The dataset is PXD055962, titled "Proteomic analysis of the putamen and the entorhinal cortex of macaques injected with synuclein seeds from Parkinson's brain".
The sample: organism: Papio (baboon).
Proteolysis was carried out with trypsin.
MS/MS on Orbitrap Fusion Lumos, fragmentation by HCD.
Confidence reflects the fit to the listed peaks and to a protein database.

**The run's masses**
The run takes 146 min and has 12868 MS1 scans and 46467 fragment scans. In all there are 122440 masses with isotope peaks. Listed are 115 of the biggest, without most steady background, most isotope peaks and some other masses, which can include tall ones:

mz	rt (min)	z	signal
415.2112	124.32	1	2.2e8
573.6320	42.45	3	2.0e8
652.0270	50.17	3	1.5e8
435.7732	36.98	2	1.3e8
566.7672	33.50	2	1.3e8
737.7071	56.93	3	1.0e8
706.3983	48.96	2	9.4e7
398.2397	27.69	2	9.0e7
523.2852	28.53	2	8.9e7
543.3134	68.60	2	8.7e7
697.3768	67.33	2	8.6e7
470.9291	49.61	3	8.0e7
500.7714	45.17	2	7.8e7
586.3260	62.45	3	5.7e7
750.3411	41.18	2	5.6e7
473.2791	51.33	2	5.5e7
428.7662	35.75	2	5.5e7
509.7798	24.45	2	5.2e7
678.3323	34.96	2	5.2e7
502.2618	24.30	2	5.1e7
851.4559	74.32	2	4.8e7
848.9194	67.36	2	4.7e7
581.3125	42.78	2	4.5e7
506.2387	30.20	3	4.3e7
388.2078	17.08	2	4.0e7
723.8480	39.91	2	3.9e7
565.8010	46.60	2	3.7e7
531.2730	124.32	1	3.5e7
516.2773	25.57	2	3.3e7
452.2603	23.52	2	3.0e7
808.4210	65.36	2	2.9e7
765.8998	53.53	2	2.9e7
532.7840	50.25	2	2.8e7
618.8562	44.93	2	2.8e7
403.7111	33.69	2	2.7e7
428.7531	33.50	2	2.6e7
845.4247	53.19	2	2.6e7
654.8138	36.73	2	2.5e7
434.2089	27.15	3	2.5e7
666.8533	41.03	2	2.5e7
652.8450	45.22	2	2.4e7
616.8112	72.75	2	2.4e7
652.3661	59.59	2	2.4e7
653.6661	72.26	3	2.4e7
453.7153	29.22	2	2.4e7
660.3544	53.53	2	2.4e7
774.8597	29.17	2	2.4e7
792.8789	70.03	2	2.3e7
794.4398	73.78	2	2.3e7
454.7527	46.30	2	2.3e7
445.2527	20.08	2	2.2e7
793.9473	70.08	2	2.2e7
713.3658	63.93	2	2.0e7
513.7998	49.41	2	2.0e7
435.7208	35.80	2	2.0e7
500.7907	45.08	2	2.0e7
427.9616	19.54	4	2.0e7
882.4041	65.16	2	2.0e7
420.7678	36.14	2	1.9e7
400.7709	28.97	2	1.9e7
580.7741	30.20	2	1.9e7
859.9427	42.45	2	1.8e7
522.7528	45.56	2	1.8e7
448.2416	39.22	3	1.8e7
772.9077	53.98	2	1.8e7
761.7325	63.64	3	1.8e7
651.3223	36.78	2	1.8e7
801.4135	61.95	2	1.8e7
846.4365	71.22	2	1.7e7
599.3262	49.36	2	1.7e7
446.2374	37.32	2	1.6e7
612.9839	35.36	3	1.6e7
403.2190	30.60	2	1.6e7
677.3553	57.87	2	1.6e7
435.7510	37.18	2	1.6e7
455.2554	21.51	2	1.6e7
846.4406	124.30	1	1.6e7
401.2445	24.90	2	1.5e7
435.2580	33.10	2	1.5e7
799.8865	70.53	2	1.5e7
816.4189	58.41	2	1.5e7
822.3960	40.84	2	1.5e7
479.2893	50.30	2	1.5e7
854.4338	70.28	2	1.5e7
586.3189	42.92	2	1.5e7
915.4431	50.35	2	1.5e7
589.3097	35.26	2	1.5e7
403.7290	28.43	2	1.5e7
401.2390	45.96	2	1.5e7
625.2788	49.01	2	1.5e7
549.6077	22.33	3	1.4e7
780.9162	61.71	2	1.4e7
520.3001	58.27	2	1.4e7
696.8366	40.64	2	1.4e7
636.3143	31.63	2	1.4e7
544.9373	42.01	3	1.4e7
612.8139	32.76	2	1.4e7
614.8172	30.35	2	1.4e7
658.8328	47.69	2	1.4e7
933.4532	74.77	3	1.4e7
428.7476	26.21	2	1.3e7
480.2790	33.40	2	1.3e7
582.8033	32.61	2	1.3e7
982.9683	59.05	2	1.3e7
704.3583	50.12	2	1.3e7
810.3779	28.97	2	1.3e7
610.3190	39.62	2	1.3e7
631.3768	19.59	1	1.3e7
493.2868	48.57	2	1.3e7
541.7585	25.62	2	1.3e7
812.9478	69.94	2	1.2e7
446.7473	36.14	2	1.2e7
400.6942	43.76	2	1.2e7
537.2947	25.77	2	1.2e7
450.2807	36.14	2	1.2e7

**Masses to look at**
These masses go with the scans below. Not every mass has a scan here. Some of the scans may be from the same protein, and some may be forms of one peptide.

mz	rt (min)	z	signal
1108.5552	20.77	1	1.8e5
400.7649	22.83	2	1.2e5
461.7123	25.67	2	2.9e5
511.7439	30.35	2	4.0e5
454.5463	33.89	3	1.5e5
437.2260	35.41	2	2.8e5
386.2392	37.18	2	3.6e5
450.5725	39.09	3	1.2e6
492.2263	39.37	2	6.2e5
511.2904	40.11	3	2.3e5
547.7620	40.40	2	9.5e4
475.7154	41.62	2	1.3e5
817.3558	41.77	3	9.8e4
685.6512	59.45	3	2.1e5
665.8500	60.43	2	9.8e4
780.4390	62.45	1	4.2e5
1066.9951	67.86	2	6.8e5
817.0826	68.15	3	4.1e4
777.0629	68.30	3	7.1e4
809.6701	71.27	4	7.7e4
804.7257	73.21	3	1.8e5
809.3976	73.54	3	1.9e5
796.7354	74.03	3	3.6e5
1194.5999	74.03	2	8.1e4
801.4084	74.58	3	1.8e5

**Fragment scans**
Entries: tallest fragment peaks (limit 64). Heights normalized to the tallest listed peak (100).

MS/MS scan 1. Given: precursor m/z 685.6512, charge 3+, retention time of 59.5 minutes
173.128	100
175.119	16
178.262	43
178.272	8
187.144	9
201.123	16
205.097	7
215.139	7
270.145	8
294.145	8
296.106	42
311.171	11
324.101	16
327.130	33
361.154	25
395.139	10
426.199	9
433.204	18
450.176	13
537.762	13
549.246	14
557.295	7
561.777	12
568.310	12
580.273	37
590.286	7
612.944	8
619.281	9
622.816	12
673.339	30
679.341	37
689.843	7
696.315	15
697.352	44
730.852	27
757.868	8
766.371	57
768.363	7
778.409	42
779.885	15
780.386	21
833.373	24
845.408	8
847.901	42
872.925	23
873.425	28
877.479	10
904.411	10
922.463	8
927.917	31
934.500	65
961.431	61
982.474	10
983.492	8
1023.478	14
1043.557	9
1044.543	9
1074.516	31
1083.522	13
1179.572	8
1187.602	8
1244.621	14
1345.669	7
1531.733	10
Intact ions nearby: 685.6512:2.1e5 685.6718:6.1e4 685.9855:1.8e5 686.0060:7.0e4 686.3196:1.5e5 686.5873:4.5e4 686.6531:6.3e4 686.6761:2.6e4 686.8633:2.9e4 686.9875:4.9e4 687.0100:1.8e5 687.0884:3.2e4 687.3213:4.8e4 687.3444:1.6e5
Peptide call: SIC[Carbamidomethyl]YADTGLLGAHFVC[Carbamidomethyl]DR (almost certain)
Peak identities: 173.128 (a2); 175.119 (y1); 201.123 (b2); 296.106 (internal C[Carbamidomethyl]Y-CO); 324.101 (internal C[Carbamidomethyl]Y); 361.154 (b3); 395.139 (internal C[Carbamidomethyl]YA); 450.176 (y3); 537.762 (y9++); 549.246 (y4); 622.816 (y11++); 673.339 (y12++); 696.315 (y5); 730.852 (y13++); 766.371 (y14++); 833.373 (y6); 847.901 (y15++); 904.411 (y7); 927.917 (y16++); 961.431 (y8); 1074.516 (y9); 1187.602 (y10); 1244.621 (y11); 1345.669 (y12); 1531.733 (y14)

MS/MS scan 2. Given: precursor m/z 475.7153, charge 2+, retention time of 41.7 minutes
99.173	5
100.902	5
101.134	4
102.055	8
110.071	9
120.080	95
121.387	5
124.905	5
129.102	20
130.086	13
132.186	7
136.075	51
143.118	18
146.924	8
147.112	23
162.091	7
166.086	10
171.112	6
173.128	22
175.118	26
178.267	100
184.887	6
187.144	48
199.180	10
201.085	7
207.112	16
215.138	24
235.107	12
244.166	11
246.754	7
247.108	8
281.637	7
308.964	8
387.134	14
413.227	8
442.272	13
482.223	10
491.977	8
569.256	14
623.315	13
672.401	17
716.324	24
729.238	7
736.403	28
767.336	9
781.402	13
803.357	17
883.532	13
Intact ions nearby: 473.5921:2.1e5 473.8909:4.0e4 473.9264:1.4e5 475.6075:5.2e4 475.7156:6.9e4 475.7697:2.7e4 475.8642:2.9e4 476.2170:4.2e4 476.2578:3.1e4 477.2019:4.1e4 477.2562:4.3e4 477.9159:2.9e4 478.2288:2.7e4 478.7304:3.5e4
Peptide call: FSFSGYDK (almost certain)
Peak identities: 120.080 (imm(F)); 129.102 (y1-H2O); 130.086 (y1-NH3); 136.075 (imm(Y)); 147.112 (y1); 207.112 (a2); 235.107 (b2); 482.223 (y4); 569.256 (y5); 716.324 (y6); 803.357 (y7)

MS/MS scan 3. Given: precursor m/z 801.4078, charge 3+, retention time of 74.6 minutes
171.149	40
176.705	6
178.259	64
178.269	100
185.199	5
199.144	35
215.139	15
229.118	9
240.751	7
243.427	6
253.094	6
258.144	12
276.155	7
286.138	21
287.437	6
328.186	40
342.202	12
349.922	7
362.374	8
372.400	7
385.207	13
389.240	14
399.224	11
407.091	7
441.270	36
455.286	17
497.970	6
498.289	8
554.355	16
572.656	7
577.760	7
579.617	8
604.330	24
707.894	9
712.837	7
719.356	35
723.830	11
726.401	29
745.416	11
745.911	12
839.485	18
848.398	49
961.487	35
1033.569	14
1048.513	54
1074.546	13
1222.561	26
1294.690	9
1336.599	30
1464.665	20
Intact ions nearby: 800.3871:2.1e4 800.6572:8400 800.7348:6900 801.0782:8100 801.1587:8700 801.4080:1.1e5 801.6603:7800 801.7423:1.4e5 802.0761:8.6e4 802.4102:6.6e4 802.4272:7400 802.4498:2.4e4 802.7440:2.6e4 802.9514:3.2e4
Peptide call: VVELLGDIVQNC[Propionamide]SLEDSQIEK (highly likely)
Peak identities: 171.149 (a2); 199.144 (b2); 229.118 (internal VE); 258.144 (y2-H2O); 276.155 (y2); 286.138 (internal LGD); 328.186 (b3); 342.202 (internal VEL); 385.207 (internal GDIV); 389.240 (y3); 399.224 (internal LLGD); 441.270 (b4); 455.286 (internal VELL); 554.355 (b5); 604.330 (y5); 719.356 (y6); 723.830 (y12-H2O++); 726.401 (b7); 839.485 (b8); 848.398 (y7); 961.487 (y8); 1048.513 (y9); 1222.561 (y10); 1336.599 (y11); 1464.665 (y12)

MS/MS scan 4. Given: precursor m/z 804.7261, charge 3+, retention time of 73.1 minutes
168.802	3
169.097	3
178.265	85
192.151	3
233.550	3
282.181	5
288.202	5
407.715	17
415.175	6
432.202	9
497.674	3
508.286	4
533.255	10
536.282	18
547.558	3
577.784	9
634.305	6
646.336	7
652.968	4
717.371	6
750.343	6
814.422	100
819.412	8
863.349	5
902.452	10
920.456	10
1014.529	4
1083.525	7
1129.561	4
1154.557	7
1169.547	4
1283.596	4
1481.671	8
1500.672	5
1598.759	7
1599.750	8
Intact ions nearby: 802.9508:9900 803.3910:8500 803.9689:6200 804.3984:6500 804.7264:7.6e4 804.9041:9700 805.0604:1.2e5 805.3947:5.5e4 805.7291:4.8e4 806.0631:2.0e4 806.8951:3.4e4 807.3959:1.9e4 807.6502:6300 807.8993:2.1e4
Peptide call: HLGDIPWTYAEDTVPALTPC[Carbamidomethyl]R (almost certain)
Peak identities: 169.097 (internal PA); 282.181 (internal PAL); 407.715 (y7++); 415.175 (y3-NH3); 432.202 (y3); 508.286 (a5); 533.255 (y4); 536.282 (b5); 577.784 (b10++); 646.336 (y5); 717.371 (y6); 750.343 (b13++); 814.422 (y7); 819.412 (b7); 902.452 (b8-H2O); 920.456 (b8); 1014.529 (y9); 1083.525 (b9); 1129.561 (y10); 1154.557 (b10); 1283.596 (b11); 1481.671 (b13-H2O); 1598.759 (b14); 1599.750 (b14 iso1)

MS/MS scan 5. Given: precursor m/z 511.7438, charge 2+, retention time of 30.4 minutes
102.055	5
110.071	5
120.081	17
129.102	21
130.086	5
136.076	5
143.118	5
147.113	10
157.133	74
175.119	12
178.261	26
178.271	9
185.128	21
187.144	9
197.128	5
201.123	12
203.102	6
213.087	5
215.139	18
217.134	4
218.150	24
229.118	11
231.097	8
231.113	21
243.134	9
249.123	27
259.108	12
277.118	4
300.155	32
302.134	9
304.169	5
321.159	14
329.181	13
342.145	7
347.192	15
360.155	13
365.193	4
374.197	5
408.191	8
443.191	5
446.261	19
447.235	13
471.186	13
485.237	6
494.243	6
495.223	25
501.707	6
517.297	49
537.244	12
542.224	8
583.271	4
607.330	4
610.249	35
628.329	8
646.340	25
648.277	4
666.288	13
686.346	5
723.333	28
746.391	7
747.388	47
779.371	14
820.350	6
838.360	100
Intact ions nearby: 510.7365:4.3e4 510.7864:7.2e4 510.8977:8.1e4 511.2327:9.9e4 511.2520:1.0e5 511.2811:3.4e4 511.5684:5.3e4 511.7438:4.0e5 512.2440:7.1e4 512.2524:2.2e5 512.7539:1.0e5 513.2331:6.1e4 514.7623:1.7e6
Peptide call: ALDLDSSC[Propionamide]K (more likely than not)
Peak identities: 129.102 (y1-H2O); 130.086 (y1-NH3); 147.113 (y1); 157.133 (a2); 185.128 (b2); 300.155 (b3); 321.159 (y2); 408.191 (y3); 495.223 (y4); 610.249 (y5); 723.333 (y6); 820.350 (y7-H2O); 838.360 (y7)

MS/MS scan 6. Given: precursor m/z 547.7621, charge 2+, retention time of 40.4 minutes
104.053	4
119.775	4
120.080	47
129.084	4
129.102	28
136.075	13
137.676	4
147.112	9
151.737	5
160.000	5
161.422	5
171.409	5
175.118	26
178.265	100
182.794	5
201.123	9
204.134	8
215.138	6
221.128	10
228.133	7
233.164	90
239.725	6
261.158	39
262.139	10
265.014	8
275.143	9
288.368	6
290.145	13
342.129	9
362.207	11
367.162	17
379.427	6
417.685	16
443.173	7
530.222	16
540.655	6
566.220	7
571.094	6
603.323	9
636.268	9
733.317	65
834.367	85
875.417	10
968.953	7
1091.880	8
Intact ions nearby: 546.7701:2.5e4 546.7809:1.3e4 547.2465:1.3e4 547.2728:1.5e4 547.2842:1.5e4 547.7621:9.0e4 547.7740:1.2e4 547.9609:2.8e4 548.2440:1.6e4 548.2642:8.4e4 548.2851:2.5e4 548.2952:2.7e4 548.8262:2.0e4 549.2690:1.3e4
Peptide call: FITPEDMNK (almost certain)
Peak identities: 104.053 (imm(M)); 120.080 (imm(F)); 129.102 (y1-H2O); 147.112 (y1); 215.138 (internal IT); 233.164 (a2); 261.158 (b2); 342.129 (internal PED); 362.207 (b3); 367.162 (y6++); 417.685 (y7++); 443.173 (internal TPED); 636.268 (y5); 733.317 (y6); 834.367 (b7)

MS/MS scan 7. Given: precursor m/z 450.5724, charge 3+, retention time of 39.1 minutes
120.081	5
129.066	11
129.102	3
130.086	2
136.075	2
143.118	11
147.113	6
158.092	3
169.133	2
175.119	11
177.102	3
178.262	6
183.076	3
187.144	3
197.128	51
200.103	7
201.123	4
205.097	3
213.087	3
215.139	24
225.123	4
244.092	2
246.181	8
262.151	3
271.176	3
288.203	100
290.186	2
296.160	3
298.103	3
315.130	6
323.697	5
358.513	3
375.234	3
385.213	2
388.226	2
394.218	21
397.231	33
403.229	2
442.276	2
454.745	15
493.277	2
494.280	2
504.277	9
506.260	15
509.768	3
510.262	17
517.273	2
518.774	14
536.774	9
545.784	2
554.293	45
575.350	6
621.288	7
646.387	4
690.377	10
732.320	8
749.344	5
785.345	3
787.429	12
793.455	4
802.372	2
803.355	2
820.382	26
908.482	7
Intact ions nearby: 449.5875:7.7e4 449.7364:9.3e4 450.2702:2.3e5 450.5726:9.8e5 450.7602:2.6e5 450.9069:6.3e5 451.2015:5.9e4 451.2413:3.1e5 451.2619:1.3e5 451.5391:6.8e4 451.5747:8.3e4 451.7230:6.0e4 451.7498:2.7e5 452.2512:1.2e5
Peptide call: EIAQDFK[Methyl]TDLR (highly likely)
Peak identities: 120.081 (imm(F)); 158.092 (y1-NH3); 175.119 (y1); 200.103 (internal AQ); 215.139 (a2); 225.123 (b2-H2O); 244.092 (internal QD); 271.176 (y2-NH3); 288.203 (y2); 290.186 (internal FK[Methyl]); 296.160 (b3-H2O); 315.130 (internal AQD); 323.697 (y5++); 388.226 (y6-H2O++); 397.231 (y6++); 403.229 (y3); 454.745 (y7++); 504.277 (y4); 506.260 (internal DFK[Methyl]T); 509.768 (y8-H2O++); 510.262 (y8-NH3++); 518.774 (y8++); 545.784 (y9-NH3++); 554.293 (y9++); 646.387 (y5); 793.455 (y6); 908.482 (y7)

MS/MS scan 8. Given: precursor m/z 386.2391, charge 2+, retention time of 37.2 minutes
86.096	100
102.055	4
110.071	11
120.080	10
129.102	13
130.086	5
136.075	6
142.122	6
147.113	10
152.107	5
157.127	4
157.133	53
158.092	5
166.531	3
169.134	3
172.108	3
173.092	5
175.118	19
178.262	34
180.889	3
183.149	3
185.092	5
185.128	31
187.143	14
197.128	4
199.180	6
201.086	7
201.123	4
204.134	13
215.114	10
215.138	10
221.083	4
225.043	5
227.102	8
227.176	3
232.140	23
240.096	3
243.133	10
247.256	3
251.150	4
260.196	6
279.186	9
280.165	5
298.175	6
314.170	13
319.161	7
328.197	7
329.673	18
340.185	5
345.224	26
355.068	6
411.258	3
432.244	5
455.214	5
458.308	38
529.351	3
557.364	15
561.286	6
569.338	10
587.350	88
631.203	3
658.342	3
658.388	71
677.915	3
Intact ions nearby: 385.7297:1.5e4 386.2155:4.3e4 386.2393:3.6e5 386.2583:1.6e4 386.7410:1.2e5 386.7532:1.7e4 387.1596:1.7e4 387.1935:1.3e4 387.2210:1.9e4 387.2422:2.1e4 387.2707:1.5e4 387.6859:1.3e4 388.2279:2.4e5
Peptide call: LAELIGR (almost certain)
Peak identities: 86.096 (imm(L/I)); 102.055 (imm(E)); 157.133 (a2); 158.092 (y1-NH3); 173.092 (internal AE-CO); 175.118 (y1); 185.128 (b2); 199.180 (internal LI-CO); 201.086 (internal AE); 215.114 (y2-NH3); 215.138 (internal EL-CO); 227.176 (internal LI); 232.140 (y2); 243.133 (internal EL); 314.170 (b3); 328.197 (y3-NH3); 345.224 (y3); 458.308 (y4); 569.338 (y5-H2O); 587.350 (y5); 658.388 (y6)

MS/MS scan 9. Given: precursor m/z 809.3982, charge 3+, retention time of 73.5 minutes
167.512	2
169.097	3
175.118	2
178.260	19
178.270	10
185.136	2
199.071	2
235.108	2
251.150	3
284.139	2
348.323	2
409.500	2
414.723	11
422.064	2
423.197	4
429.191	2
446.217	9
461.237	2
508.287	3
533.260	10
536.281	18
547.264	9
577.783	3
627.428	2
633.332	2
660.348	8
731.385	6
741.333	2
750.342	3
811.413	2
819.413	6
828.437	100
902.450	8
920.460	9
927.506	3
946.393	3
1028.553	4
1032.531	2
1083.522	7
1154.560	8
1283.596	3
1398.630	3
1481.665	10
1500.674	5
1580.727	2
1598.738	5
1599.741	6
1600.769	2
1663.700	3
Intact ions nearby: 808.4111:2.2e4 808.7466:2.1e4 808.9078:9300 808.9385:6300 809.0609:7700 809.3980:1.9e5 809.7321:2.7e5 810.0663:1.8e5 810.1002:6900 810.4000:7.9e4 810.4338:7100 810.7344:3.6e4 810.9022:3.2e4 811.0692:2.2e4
Compared with scan 4, the neutral mass is about 14.02 Da heavier. Recurring here: scan 4's b7, b8, b9, b10, b10++, b11, b13++ and b14. Moved by the same mass: that scan's y3 to 446.217, y4 to 547.264, y5 to 660.348, y6 to 731.385, y7 to 828.437.
Peptide call: HLGDIPWTYAEDTVPALTPC[Propionamide]R (more likely than not)
Peak identities: 169.097 (internal PA); 175.118 (y1); 235.108 (internal YA); 251.150 (b2); 284.139 (internal PW); 414.723 (y7++); 423.197 (b4); 429.191 (y3-NH3); 446.217 (y3); 508.287 (a5); 533.260 (b9-H2O++); 536.281 (b5); 547.264 (y4); 577.783 (b10++); 633.332 (b6); 660.348 (y5); 731.385 (y6); 741.333 (b13-H2O++); 750.342 (b13++); 811.413 (y7-NH3); 819.413 (b7); 828.437 (y7); 902.450 (b8-H2O); 920.460 (b8); 927.506 (y8); 1028.553 (y9); 1083.522 (b9); 1154.560 (b10); 1283.596 (b11); 1398.630 (b12); 1481.665 (b13-H2O); 1580.727 (b14-H2O); 1598.738 (b14); 1599.741 (b14 iso1)

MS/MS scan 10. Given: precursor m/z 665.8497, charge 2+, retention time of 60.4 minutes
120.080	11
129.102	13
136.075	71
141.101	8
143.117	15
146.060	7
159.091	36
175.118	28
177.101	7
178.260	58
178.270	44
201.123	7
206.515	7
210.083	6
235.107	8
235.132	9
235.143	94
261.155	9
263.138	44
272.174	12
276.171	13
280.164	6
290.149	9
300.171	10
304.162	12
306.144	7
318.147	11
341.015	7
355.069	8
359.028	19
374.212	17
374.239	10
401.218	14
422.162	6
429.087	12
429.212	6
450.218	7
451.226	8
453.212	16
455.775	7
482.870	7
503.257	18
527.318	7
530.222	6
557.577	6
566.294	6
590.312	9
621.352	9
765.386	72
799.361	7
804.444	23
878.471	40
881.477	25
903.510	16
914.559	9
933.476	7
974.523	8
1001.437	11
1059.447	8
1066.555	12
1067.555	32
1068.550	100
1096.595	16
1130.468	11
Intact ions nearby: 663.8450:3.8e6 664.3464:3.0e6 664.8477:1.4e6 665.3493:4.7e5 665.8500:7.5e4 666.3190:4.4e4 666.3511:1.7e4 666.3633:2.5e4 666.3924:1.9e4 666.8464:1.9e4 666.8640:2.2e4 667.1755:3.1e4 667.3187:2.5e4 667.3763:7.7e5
Peptide call: unknown

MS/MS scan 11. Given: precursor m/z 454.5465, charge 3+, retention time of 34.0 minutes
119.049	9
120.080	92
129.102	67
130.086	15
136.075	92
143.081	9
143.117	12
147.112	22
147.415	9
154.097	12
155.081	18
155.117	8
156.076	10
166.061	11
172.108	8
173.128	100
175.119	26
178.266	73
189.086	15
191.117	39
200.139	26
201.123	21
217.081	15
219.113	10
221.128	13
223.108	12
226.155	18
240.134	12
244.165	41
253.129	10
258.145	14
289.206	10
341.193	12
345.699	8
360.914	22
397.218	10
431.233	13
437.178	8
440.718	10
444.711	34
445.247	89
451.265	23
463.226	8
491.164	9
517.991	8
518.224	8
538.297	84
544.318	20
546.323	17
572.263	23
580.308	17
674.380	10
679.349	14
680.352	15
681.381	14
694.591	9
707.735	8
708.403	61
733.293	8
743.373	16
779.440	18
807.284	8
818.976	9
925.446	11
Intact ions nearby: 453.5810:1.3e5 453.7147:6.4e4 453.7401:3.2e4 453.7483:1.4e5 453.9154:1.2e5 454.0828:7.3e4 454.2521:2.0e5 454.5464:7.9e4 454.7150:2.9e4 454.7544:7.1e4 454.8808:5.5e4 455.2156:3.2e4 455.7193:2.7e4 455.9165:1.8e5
Peptide call: AFSMDEHNAALR (highly likely)
Peak identities: 120.080 (imm(F)); 175.119 (y1); 191.117 (a2); 219.113 (b2); 341.193 (y6++); 463.226 (y8++); 544.318 (y5); 572.263 (y10++); 681.381 (y6); 925.446 (y8)
Probably mixed in: QAGLSYIR, charge 2, m/z 454.25; its peaks: 451.265 (y3); 538.297 (y4); 708.403 (y6); 779.440 (y7)

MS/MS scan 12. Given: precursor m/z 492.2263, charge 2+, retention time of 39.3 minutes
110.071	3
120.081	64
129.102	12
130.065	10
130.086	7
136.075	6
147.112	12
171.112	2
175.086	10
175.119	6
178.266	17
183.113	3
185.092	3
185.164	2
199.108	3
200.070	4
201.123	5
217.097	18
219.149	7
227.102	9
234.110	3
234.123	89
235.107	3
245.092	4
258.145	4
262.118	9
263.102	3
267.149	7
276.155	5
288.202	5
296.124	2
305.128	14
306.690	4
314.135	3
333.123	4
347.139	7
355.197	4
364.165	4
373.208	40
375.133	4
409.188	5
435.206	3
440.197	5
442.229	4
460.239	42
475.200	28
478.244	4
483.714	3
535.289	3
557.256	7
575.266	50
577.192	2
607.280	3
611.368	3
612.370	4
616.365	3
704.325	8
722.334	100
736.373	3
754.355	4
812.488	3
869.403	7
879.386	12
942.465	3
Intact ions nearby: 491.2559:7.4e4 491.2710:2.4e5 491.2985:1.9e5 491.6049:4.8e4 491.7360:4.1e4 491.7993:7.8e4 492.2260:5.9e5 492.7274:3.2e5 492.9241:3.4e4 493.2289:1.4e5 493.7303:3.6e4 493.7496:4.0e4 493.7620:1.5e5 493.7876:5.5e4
Peptide call: NFFDSPEK (almost certain)
Peak identities: 120.081 (imm(F)); 129.102 (y1-H2O); 130.086 (y1-NH3); 147.112 (y1); 185.092 (internal SP); 199.108 (internal PE-CO); 227.102 (internal PE); 234.123 (a2); 235.107 (internal FD-CO); 245.092 (b2-NH3); 258.145 (y2-H2O); 262.118 (b2); 263.102 (internal FD); 276.155 (y2); 296.124 (internal SPE-H2O); 314.135 (internal SPE); 355.197 (y3-H2O); 373.208 (y3); 409.188 (b3); 435.206 (y7++); 442.229 (y4-H2O); 460.239 (y4); 483.714 (parent-NH3++); 557.256 (y5-H2O); 575.266 (y5); 704.325 (y6-H2O); 722.334 (y6); 869.403 (y7)

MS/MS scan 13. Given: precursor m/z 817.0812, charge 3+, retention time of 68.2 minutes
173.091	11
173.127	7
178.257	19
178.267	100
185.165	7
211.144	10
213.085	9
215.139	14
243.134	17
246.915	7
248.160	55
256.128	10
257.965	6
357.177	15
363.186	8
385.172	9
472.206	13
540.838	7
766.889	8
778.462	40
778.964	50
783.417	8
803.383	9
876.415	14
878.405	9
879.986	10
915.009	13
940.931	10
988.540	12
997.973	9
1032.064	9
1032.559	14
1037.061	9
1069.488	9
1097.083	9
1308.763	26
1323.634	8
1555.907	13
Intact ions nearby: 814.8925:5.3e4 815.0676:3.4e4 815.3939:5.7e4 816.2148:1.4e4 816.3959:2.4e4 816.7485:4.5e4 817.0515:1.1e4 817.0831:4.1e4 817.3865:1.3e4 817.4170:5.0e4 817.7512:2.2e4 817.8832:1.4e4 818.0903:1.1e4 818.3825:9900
Peptide call: no peptide assigned

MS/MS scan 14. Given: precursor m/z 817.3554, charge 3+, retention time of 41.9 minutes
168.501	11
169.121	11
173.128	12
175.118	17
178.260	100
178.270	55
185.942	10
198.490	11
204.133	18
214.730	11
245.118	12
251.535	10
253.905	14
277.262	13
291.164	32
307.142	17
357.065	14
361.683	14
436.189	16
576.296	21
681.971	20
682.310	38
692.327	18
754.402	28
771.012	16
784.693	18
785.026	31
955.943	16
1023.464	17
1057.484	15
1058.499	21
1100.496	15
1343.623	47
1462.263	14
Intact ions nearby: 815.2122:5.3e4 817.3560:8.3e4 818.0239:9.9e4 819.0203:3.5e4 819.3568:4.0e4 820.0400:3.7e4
Peptide call: no confident match

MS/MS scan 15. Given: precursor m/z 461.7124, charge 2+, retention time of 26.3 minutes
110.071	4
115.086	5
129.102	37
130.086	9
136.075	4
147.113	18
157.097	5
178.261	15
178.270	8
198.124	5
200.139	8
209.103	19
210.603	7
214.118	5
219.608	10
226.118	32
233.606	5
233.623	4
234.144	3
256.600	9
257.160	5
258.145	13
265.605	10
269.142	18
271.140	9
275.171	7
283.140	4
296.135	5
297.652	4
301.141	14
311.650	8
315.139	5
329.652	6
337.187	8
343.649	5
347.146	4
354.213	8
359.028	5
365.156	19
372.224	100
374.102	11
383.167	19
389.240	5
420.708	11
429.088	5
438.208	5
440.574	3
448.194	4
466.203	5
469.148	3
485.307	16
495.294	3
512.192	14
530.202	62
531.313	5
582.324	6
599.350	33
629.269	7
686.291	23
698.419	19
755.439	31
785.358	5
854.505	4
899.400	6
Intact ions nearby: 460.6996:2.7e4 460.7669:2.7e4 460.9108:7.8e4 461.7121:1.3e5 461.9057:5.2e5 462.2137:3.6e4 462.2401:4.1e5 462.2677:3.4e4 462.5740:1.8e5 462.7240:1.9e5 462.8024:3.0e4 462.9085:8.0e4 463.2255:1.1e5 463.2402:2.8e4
Peptide call: unassigned
A peptide near this m/z would explain some peaks: AHSSM[Oxidation]VGVNLPQK, charge 3, m/z 461.91; its peaks: 147.113 (y1); 209.103 (b2); 275.171 (y2); 296.135 (b3); 372.224 (y3); 383.167 (b4); 485.307 (y4); 530.202 (b5); 599.350 (y5); 629.269 (b6); 686.291 (b7); 698.419 (y6); 755.439 (y7); 785.358 (b8); 854.505 (y8); 899.400 (b9)

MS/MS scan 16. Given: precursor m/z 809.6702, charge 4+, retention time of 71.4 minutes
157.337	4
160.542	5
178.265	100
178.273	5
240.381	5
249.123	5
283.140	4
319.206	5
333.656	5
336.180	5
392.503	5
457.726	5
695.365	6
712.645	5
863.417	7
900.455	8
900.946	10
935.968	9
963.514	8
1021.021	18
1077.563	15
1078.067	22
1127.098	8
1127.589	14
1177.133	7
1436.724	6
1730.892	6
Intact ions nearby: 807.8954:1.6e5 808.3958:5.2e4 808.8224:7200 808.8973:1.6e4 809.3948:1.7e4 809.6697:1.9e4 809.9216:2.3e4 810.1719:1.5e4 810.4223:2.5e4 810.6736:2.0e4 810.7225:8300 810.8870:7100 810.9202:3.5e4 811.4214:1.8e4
Peptide call: GIQTSDPNAVVIGLAPEHFHYQILNQAFR (about even)
Peak identities: 283.140 (internal PNA); 935.968 (y15++); 1021.021 (y17++); 1077.563 (y18++); 1078.067 (y18++ iso1); 1127.098 (y19++)

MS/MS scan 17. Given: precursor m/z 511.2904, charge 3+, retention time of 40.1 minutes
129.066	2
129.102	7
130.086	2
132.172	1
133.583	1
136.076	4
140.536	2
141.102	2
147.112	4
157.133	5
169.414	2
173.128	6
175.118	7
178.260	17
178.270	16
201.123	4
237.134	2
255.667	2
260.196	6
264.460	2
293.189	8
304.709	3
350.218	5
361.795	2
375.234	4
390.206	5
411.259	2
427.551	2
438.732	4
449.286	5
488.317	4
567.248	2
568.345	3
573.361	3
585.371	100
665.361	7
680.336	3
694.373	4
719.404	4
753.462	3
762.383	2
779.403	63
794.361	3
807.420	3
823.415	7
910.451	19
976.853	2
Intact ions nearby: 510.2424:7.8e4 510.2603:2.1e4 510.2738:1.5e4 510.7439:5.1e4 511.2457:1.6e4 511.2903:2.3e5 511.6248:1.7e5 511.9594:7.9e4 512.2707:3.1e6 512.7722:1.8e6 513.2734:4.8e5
Peptide call: VLHVSENPAPLTVR (almost certain)
Peak identities: 173.128 (internal TV-CO); 175.118 (y1); 201.123 (internal TV); 237.134 (internal HV); 293.189 (y5++); 350.218 (b3); 375.234 (y3); 390.206 (b7++); 411.259 (internal PLTV); 438.732 (b8++); 449.286 (b4); 488.317 (y4); 568.345 (y5-NH3); 585.371 (y5); 665.361 (b6); 753.462 (y7); 762.383 (b7-NH3); 779.403 (b7)

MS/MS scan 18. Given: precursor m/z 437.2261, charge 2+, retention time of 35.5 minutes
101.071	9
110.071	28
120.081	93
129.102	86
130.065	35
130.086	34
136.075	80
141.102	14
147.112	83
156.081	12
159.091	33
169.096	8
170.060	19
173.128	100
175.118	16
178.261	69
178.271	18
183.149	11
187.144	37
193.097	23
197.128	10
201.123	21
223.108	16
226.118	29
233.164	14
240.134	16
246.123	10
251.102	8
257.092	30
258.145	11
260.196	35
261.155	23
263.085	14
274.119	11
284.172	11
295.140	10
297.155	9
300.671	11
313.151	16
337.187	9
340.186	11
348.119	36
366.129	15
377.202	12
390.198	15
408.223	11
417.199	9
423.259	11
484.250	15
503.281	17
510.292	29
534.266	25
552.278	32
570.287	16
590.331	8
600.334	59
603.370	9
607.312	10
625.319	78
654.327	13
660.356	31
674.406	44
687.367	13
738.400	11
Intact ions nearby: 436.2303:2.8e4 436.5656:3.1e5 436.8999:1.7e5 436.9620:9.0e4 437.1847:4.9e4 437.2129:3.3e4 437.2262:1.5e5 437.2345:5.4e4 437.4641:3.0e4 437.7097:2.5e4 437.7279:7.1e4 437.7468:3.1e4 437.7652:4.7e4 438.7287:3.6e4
Peptide call: WSPLENK (almost certain)
Peak identities: 129.102 (y1-H2O); 130.086 (y1-NH3); 147.112 (y1); 159.091 (imm(W)); 246.123 (a2); 261.155 (y2); 274.119 (b2); 300.671 (y5++); 390.198 (y3); 484.250 (b4); 503.281 (y4); 600.334 (y5); 687.367 (y6)
Probably mixed in: EKPAGSIDSYLK, charge 3, m/z 436.57; its peaks: 258.145 (b2); 260.196 (y2); 423.259 (y3); 510.292 (y4); 570.287 (b6); 625.319 (y5); 738.400 (y6)

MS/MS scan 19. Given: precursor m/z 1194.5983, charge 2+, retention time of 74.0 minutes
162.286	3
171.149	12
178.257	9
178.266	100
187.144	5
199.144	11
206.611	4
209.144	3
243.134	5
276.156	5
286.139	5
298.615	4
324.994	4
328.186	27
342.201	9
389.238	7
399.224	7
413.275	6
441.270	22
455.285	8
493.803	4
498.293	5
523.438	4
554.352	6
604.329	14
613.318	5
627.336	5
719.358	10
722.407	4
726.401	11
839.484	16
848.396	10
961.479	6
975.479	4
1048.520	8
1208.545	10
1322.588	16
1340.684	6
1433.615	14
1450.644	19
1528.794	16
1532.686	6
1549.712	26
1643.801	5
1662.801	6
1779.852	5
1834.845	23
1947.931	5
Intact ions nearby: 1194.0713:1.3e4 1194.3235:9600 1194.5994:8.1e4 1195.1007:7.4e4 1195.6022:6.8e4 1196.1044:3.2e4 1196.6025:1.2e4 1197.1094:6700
Against scan 3, this peptide measures about 14.02 Da lighter. Recurring here: scan 3's b8, y2, y3, y5, y6, y7, y8 and y9. Moved by the same mass: scan 3's y10 to 1208.545, y11 to 1322.588, y12 to 1450.644.
Peptide call: VVELLGDIVQNC[Carbamidomethyl]SLEDSQIEK (almost certain)
Peak identities: 171.149 (a2); 199.144 (b2); 243.134 (internal EL); 276.156 (y2); 286.139 (internal LGD); 328.186 (b3); 342.201 (internal VEL); 389.238 (y3); 399.224 (internal LLGD); 413.275 (a4); 441.270 (b4); 455.285 (internal VELL); 554.352 (b5); 604.329 (y5); 719.358 (y6); 726.401 (b7); 839.484 (b8); 848.396 (y7); 961.479 (y8); 1048.520 (y9); 1208.545 (y10); 1322.588 (y11); 1340.684 (b12); 1433.615 (y12-NH3); 1450.644 (y12); 1532.686 (y13-NH3); 1549.712 (y13); 1662.801 (y14); 1834.845 (y16); 1947.931 (y17)

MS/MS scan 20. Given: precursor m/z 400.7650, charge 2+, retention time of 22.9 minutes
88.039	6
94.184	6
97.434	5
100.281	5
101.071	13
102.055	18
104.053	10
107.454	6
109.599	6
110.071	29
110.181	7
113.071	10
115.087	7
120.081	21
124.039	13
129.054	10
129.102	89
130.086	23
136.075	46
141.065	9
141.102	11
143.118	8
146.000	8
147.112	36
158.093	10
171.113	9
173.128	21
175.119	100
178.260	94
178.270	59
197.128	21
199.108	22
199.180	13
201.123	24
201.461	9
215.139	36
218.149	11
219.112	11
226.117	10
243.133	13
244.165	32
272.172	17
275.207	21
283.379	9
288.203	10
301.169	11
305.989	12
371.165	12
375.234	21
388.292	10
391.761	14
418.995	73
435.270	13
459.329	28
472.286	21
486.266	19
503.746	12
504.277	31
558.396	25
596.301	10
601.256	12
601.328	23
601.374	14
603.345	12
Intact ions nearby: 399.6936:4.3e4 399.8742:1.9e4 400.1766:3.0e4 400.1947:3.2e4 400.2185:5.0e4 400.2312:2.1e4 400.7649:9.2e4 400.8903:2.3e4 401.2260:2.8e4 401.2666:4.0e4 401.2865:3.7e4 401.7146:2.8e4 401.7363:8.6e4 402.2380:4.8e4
Peptide call: ELVAIKK (highly likely)
Peak identities: 102.055 (a1); 129.102 (y1-H2O); 130.086 (y1-NH3); 147.112 (y1); 215.139 (a2); 243.133 (b2); 275.207 (y2); 388.292 (y3); 391.761 (parent-H2O++); 459.329 (y4); 558.396 (y5)

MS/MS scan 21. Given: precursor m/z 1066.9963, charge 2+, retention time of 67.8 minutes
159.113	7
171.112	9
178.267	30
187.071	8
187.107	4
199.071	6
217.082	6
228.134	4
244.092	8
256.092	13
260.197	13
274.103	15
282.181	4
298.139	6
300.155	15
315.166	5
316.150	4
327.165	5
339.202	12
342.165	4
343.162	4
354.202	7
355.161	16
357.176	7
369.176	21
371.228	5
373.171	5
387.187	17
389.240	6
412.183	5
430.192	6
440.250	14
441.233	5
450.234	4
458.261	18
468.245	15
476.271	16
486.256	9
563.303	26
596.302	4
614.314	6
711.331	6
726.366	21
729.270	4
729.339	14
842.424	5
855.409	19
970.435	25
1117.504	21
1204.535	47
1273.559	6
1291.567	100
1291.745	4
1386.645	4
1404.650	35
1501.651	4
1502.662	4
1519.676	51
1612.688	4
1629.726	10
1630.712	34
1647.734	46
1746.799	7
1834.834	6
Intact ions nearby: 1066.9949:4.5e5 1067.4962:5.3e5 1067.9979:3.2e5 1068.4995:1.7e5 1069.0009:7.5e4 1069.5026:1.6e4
Peptide call: LGESVQDLSSFDEYSSELK (almost certain)
Peak identities: 159.113 (internal SV-CO); 171.112 (b2); 187.071 (internal GE); 187.107 (internal SV); 199.071 (internal ES-H2O); 217.082 (internal ES); 228.134 (internal VQ); 244.092 (internal QD); 256.092 (internal GES-H2O); 260.197 (y2); 274.103 (internal GES); 298.139 (internal ESV-H2O); 300.155 (b3); 315.166 (internal SVQ); 316.150 (internal ESV); 343.162 (internal VQD); 357.176 (internal QDL); 369.176 (b4-H2O); 371.228 (y3-H2O); 373.171 (internal GESV); 387.187 (b4); 389.240 (y3); 430.192 (internal SVQD); 458.261 (y4-H2O); 468.245 (b5-H2O); 476.271 (y4); 486.256 (b5); 563.303 (y5); 596.302 (b6-H2O); 614.314 (b6); 711.331 (b7-H2O); 726.366 (y6); 729.339 (b7); 842.424 (b8); 855.409 (y7); 970.435 (y8); 1117.504 (y9); 1204.535 (y10); 1273.559 (y11-H2O); 1291.567 (y11); 1386.645 (y12-H2O); 1404.650 (y12); 1502.662 (y13-NH3); 1519.676 (y13); 1629.726 (y14-H2O); 1630.712 (y14-NH3); 1647.734 (y14); 1746.799 (y15)

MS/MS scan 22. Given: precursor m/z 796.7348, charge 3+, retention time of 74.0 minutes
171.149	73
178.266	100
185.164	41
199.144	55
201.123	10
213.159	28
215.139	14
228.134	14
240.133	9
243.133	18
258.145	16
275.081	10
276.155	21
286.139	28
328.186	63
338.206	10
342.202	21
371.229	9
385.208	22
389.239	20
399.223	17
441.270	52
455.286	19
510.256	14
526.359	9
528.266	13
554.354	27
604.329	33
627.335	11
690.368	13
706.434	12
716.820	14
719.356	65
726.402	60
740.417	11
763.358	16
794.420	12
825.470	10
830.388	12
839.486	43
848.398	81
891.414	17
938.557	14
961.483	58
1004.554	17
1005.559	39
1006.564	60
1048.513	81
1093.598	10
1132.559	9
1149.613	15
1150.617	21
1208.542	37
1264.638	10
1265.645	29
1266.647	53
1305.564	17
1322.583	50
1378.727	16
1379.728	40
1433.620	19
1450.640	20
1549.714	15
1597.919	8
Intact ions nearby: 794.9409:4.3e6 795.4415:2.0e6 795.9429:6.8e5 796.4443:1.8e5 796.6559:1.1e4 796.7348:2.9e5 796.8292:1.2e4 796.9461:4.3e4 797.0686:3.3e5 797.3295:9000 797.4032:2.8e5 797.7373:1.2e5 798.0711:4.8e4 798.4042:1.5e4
The same neutral mass as scan 19, at another charge and at about the same time. Recurring here: scan 19's y6, y7, y8, y9, y10, y11, y12 and y13.
Peptide call: VVELLGDIVQNC[Carbamidomethyl]SLEDSQIEK (almost certain)
Peak identities: 171.149 (a2); 185.164 (internal IV-CO); 199.144 (b2); 201.123 (internal SL); 213.159 (internal IV); 215.139 (internal EL-CO); 228.134 (internal VQ); 243.133 (internal EL); 258.145 (y2-H2O); 275.081 (internal NC[Carbamidomethyl]); 276.155 (y2); 286.139 (internal LGD); 328.186 (b3); 342.202 (internal VEL); 371.229 (y3-H2O); 385.208 (internal GDIV); 389.239 (y3); 399.223 (internal LLGD); 441.270 (b4); 455.286 (internal VELL); 526.359 (a5); 554.354 (b5); 604.329 (y5); 716.820 (y12-H2O++); 719.356 (y6); 726.402 (b7); 830.388 (y7-H2O); 839.486 (b8); 848.398 (y7); 938.557 (b9); 961.483 (y8); 1048.513 (y9); 1208.542 (y10); 1305.564 (y11-NH3); 1322.583 (y11); 1433.620 (y12-NH3); 1450.640 (y12); 1549.714 (y13)

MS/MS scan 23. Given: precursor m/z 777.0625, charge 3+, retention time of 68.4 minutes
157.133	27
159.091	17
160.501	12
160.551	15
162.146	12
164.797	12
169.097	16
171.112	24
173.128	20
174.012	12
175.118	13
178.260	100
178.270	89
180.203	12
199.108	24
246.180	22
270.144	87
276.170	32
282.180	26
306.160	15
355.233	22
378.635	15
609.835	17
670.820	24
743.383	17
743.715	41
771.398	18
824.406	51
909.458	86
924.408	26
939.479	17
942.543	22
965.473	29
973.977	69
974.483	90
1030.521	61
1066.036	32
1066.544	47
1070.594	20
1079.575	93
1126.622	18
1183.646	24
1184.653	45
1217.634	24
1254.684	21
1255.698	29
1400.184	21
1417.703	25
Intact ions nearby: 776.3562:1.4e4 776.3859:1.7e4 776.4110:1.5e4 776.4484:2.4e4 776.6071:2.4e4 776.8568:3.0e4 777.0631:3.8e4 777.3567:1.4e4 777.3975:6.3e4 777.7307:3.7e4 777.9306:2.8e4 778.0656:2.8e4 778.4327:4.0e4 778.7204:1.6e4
Peptide call: TPAIEGLTEAEEEELRAELTK (highly likely)
Peak identities: 171.112 (a2); 199.108 (b2); 270.144 (b3); 282.180 (internal PAI); 743.383 (y20+++); 743.715 (y20+++ iso1); 824.406 (y14++); 909.458 (y16++); 965.473 (y17-NH3++); 973.977 (y17++); 974.483 (y17++ iso1); 1030.521 (y18++); 1066.036 (y19++); 1066.544 (y19++ iso1); 1217.634 (y10); 1417.703 (y12)

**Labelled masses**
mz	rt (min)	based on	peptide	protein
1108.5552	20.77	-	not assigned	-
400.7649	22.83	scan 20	ELVAIKK	GSK3A
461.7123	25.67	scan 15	not assigned	-
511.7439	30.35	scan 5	ALDLDSSC[Propionamide]K (uncertain)	STIP1, if the peptide is right
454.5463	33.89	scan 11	AFSMDEHNAALR	GPRC5B
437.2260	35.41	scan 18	WSPLENK	ARPC1A
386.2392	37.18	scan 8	LAELIGR	NECAB2
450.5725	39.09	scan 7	EIAQDFK[Methyl]TDLR	Core Histone H2A/H2B/H3 domain-containing protein (A0A8I5N9J9)
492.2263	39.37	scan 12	NFFDSPEK	NDUFB5
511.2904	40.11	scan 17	VLHVSENPAPLTVR	LRRC47
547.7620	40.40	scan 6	FITPEDMNK	HSPA4L
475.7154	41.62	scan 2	FSFSGYDK	CA4
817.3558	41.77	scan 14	not assigned	-
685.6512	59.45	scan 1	SIC[Carbamidomethyl]YADTGLLGAHFVC[Carbamidomethyl]DR	UQCRC1
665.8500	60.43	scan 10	not assigned	-
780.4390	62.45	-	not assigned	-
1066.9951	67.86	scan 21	LGESVQDLSSFDEYSSELK	ATP6V1H
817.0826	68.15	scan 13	not assigned	-
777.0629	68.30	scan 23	TPAIEGLTEAEEEELRAELTK	TPD52L2
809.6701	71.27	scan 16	GIQTSDPNAVVIGLAPEHFHYQILNQAFR (uncertain)	HDHD2, if the peptide is right
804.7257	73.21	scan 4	HLGDIPWTYAEDTVPALTPC[Carbamidomethyl]R	UQCRC1
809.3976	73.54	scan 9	HLGDIPWTYAEDTVPALTPC[Propionamide]R (uncertain)	UQCRC1, if the peptide is right
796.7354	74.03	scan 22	VVELLGDIVQNC[Carbamidomethyl]SLEDSQIEK	UQCRC1
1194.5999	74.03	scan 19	VVELLGDIVQNC[Carbamidomethyl]SLEDSQIEK	UQCRC1
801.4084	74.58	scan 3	VVELLGDIVQNC[Propionamide]SLEDSQIEK	UQCRC1

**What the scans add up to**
- Scans 1, 3, 4, 19 and 22: 3 peptides of Cytochrome b-c1 complex subunit 1, mitochondrial (UQCRC1, A0A096MPR9, Papio anubis). These scans cover residues 143-163, 249-269 and 345-362 of its 480 residues. Scan 9 may belong here too.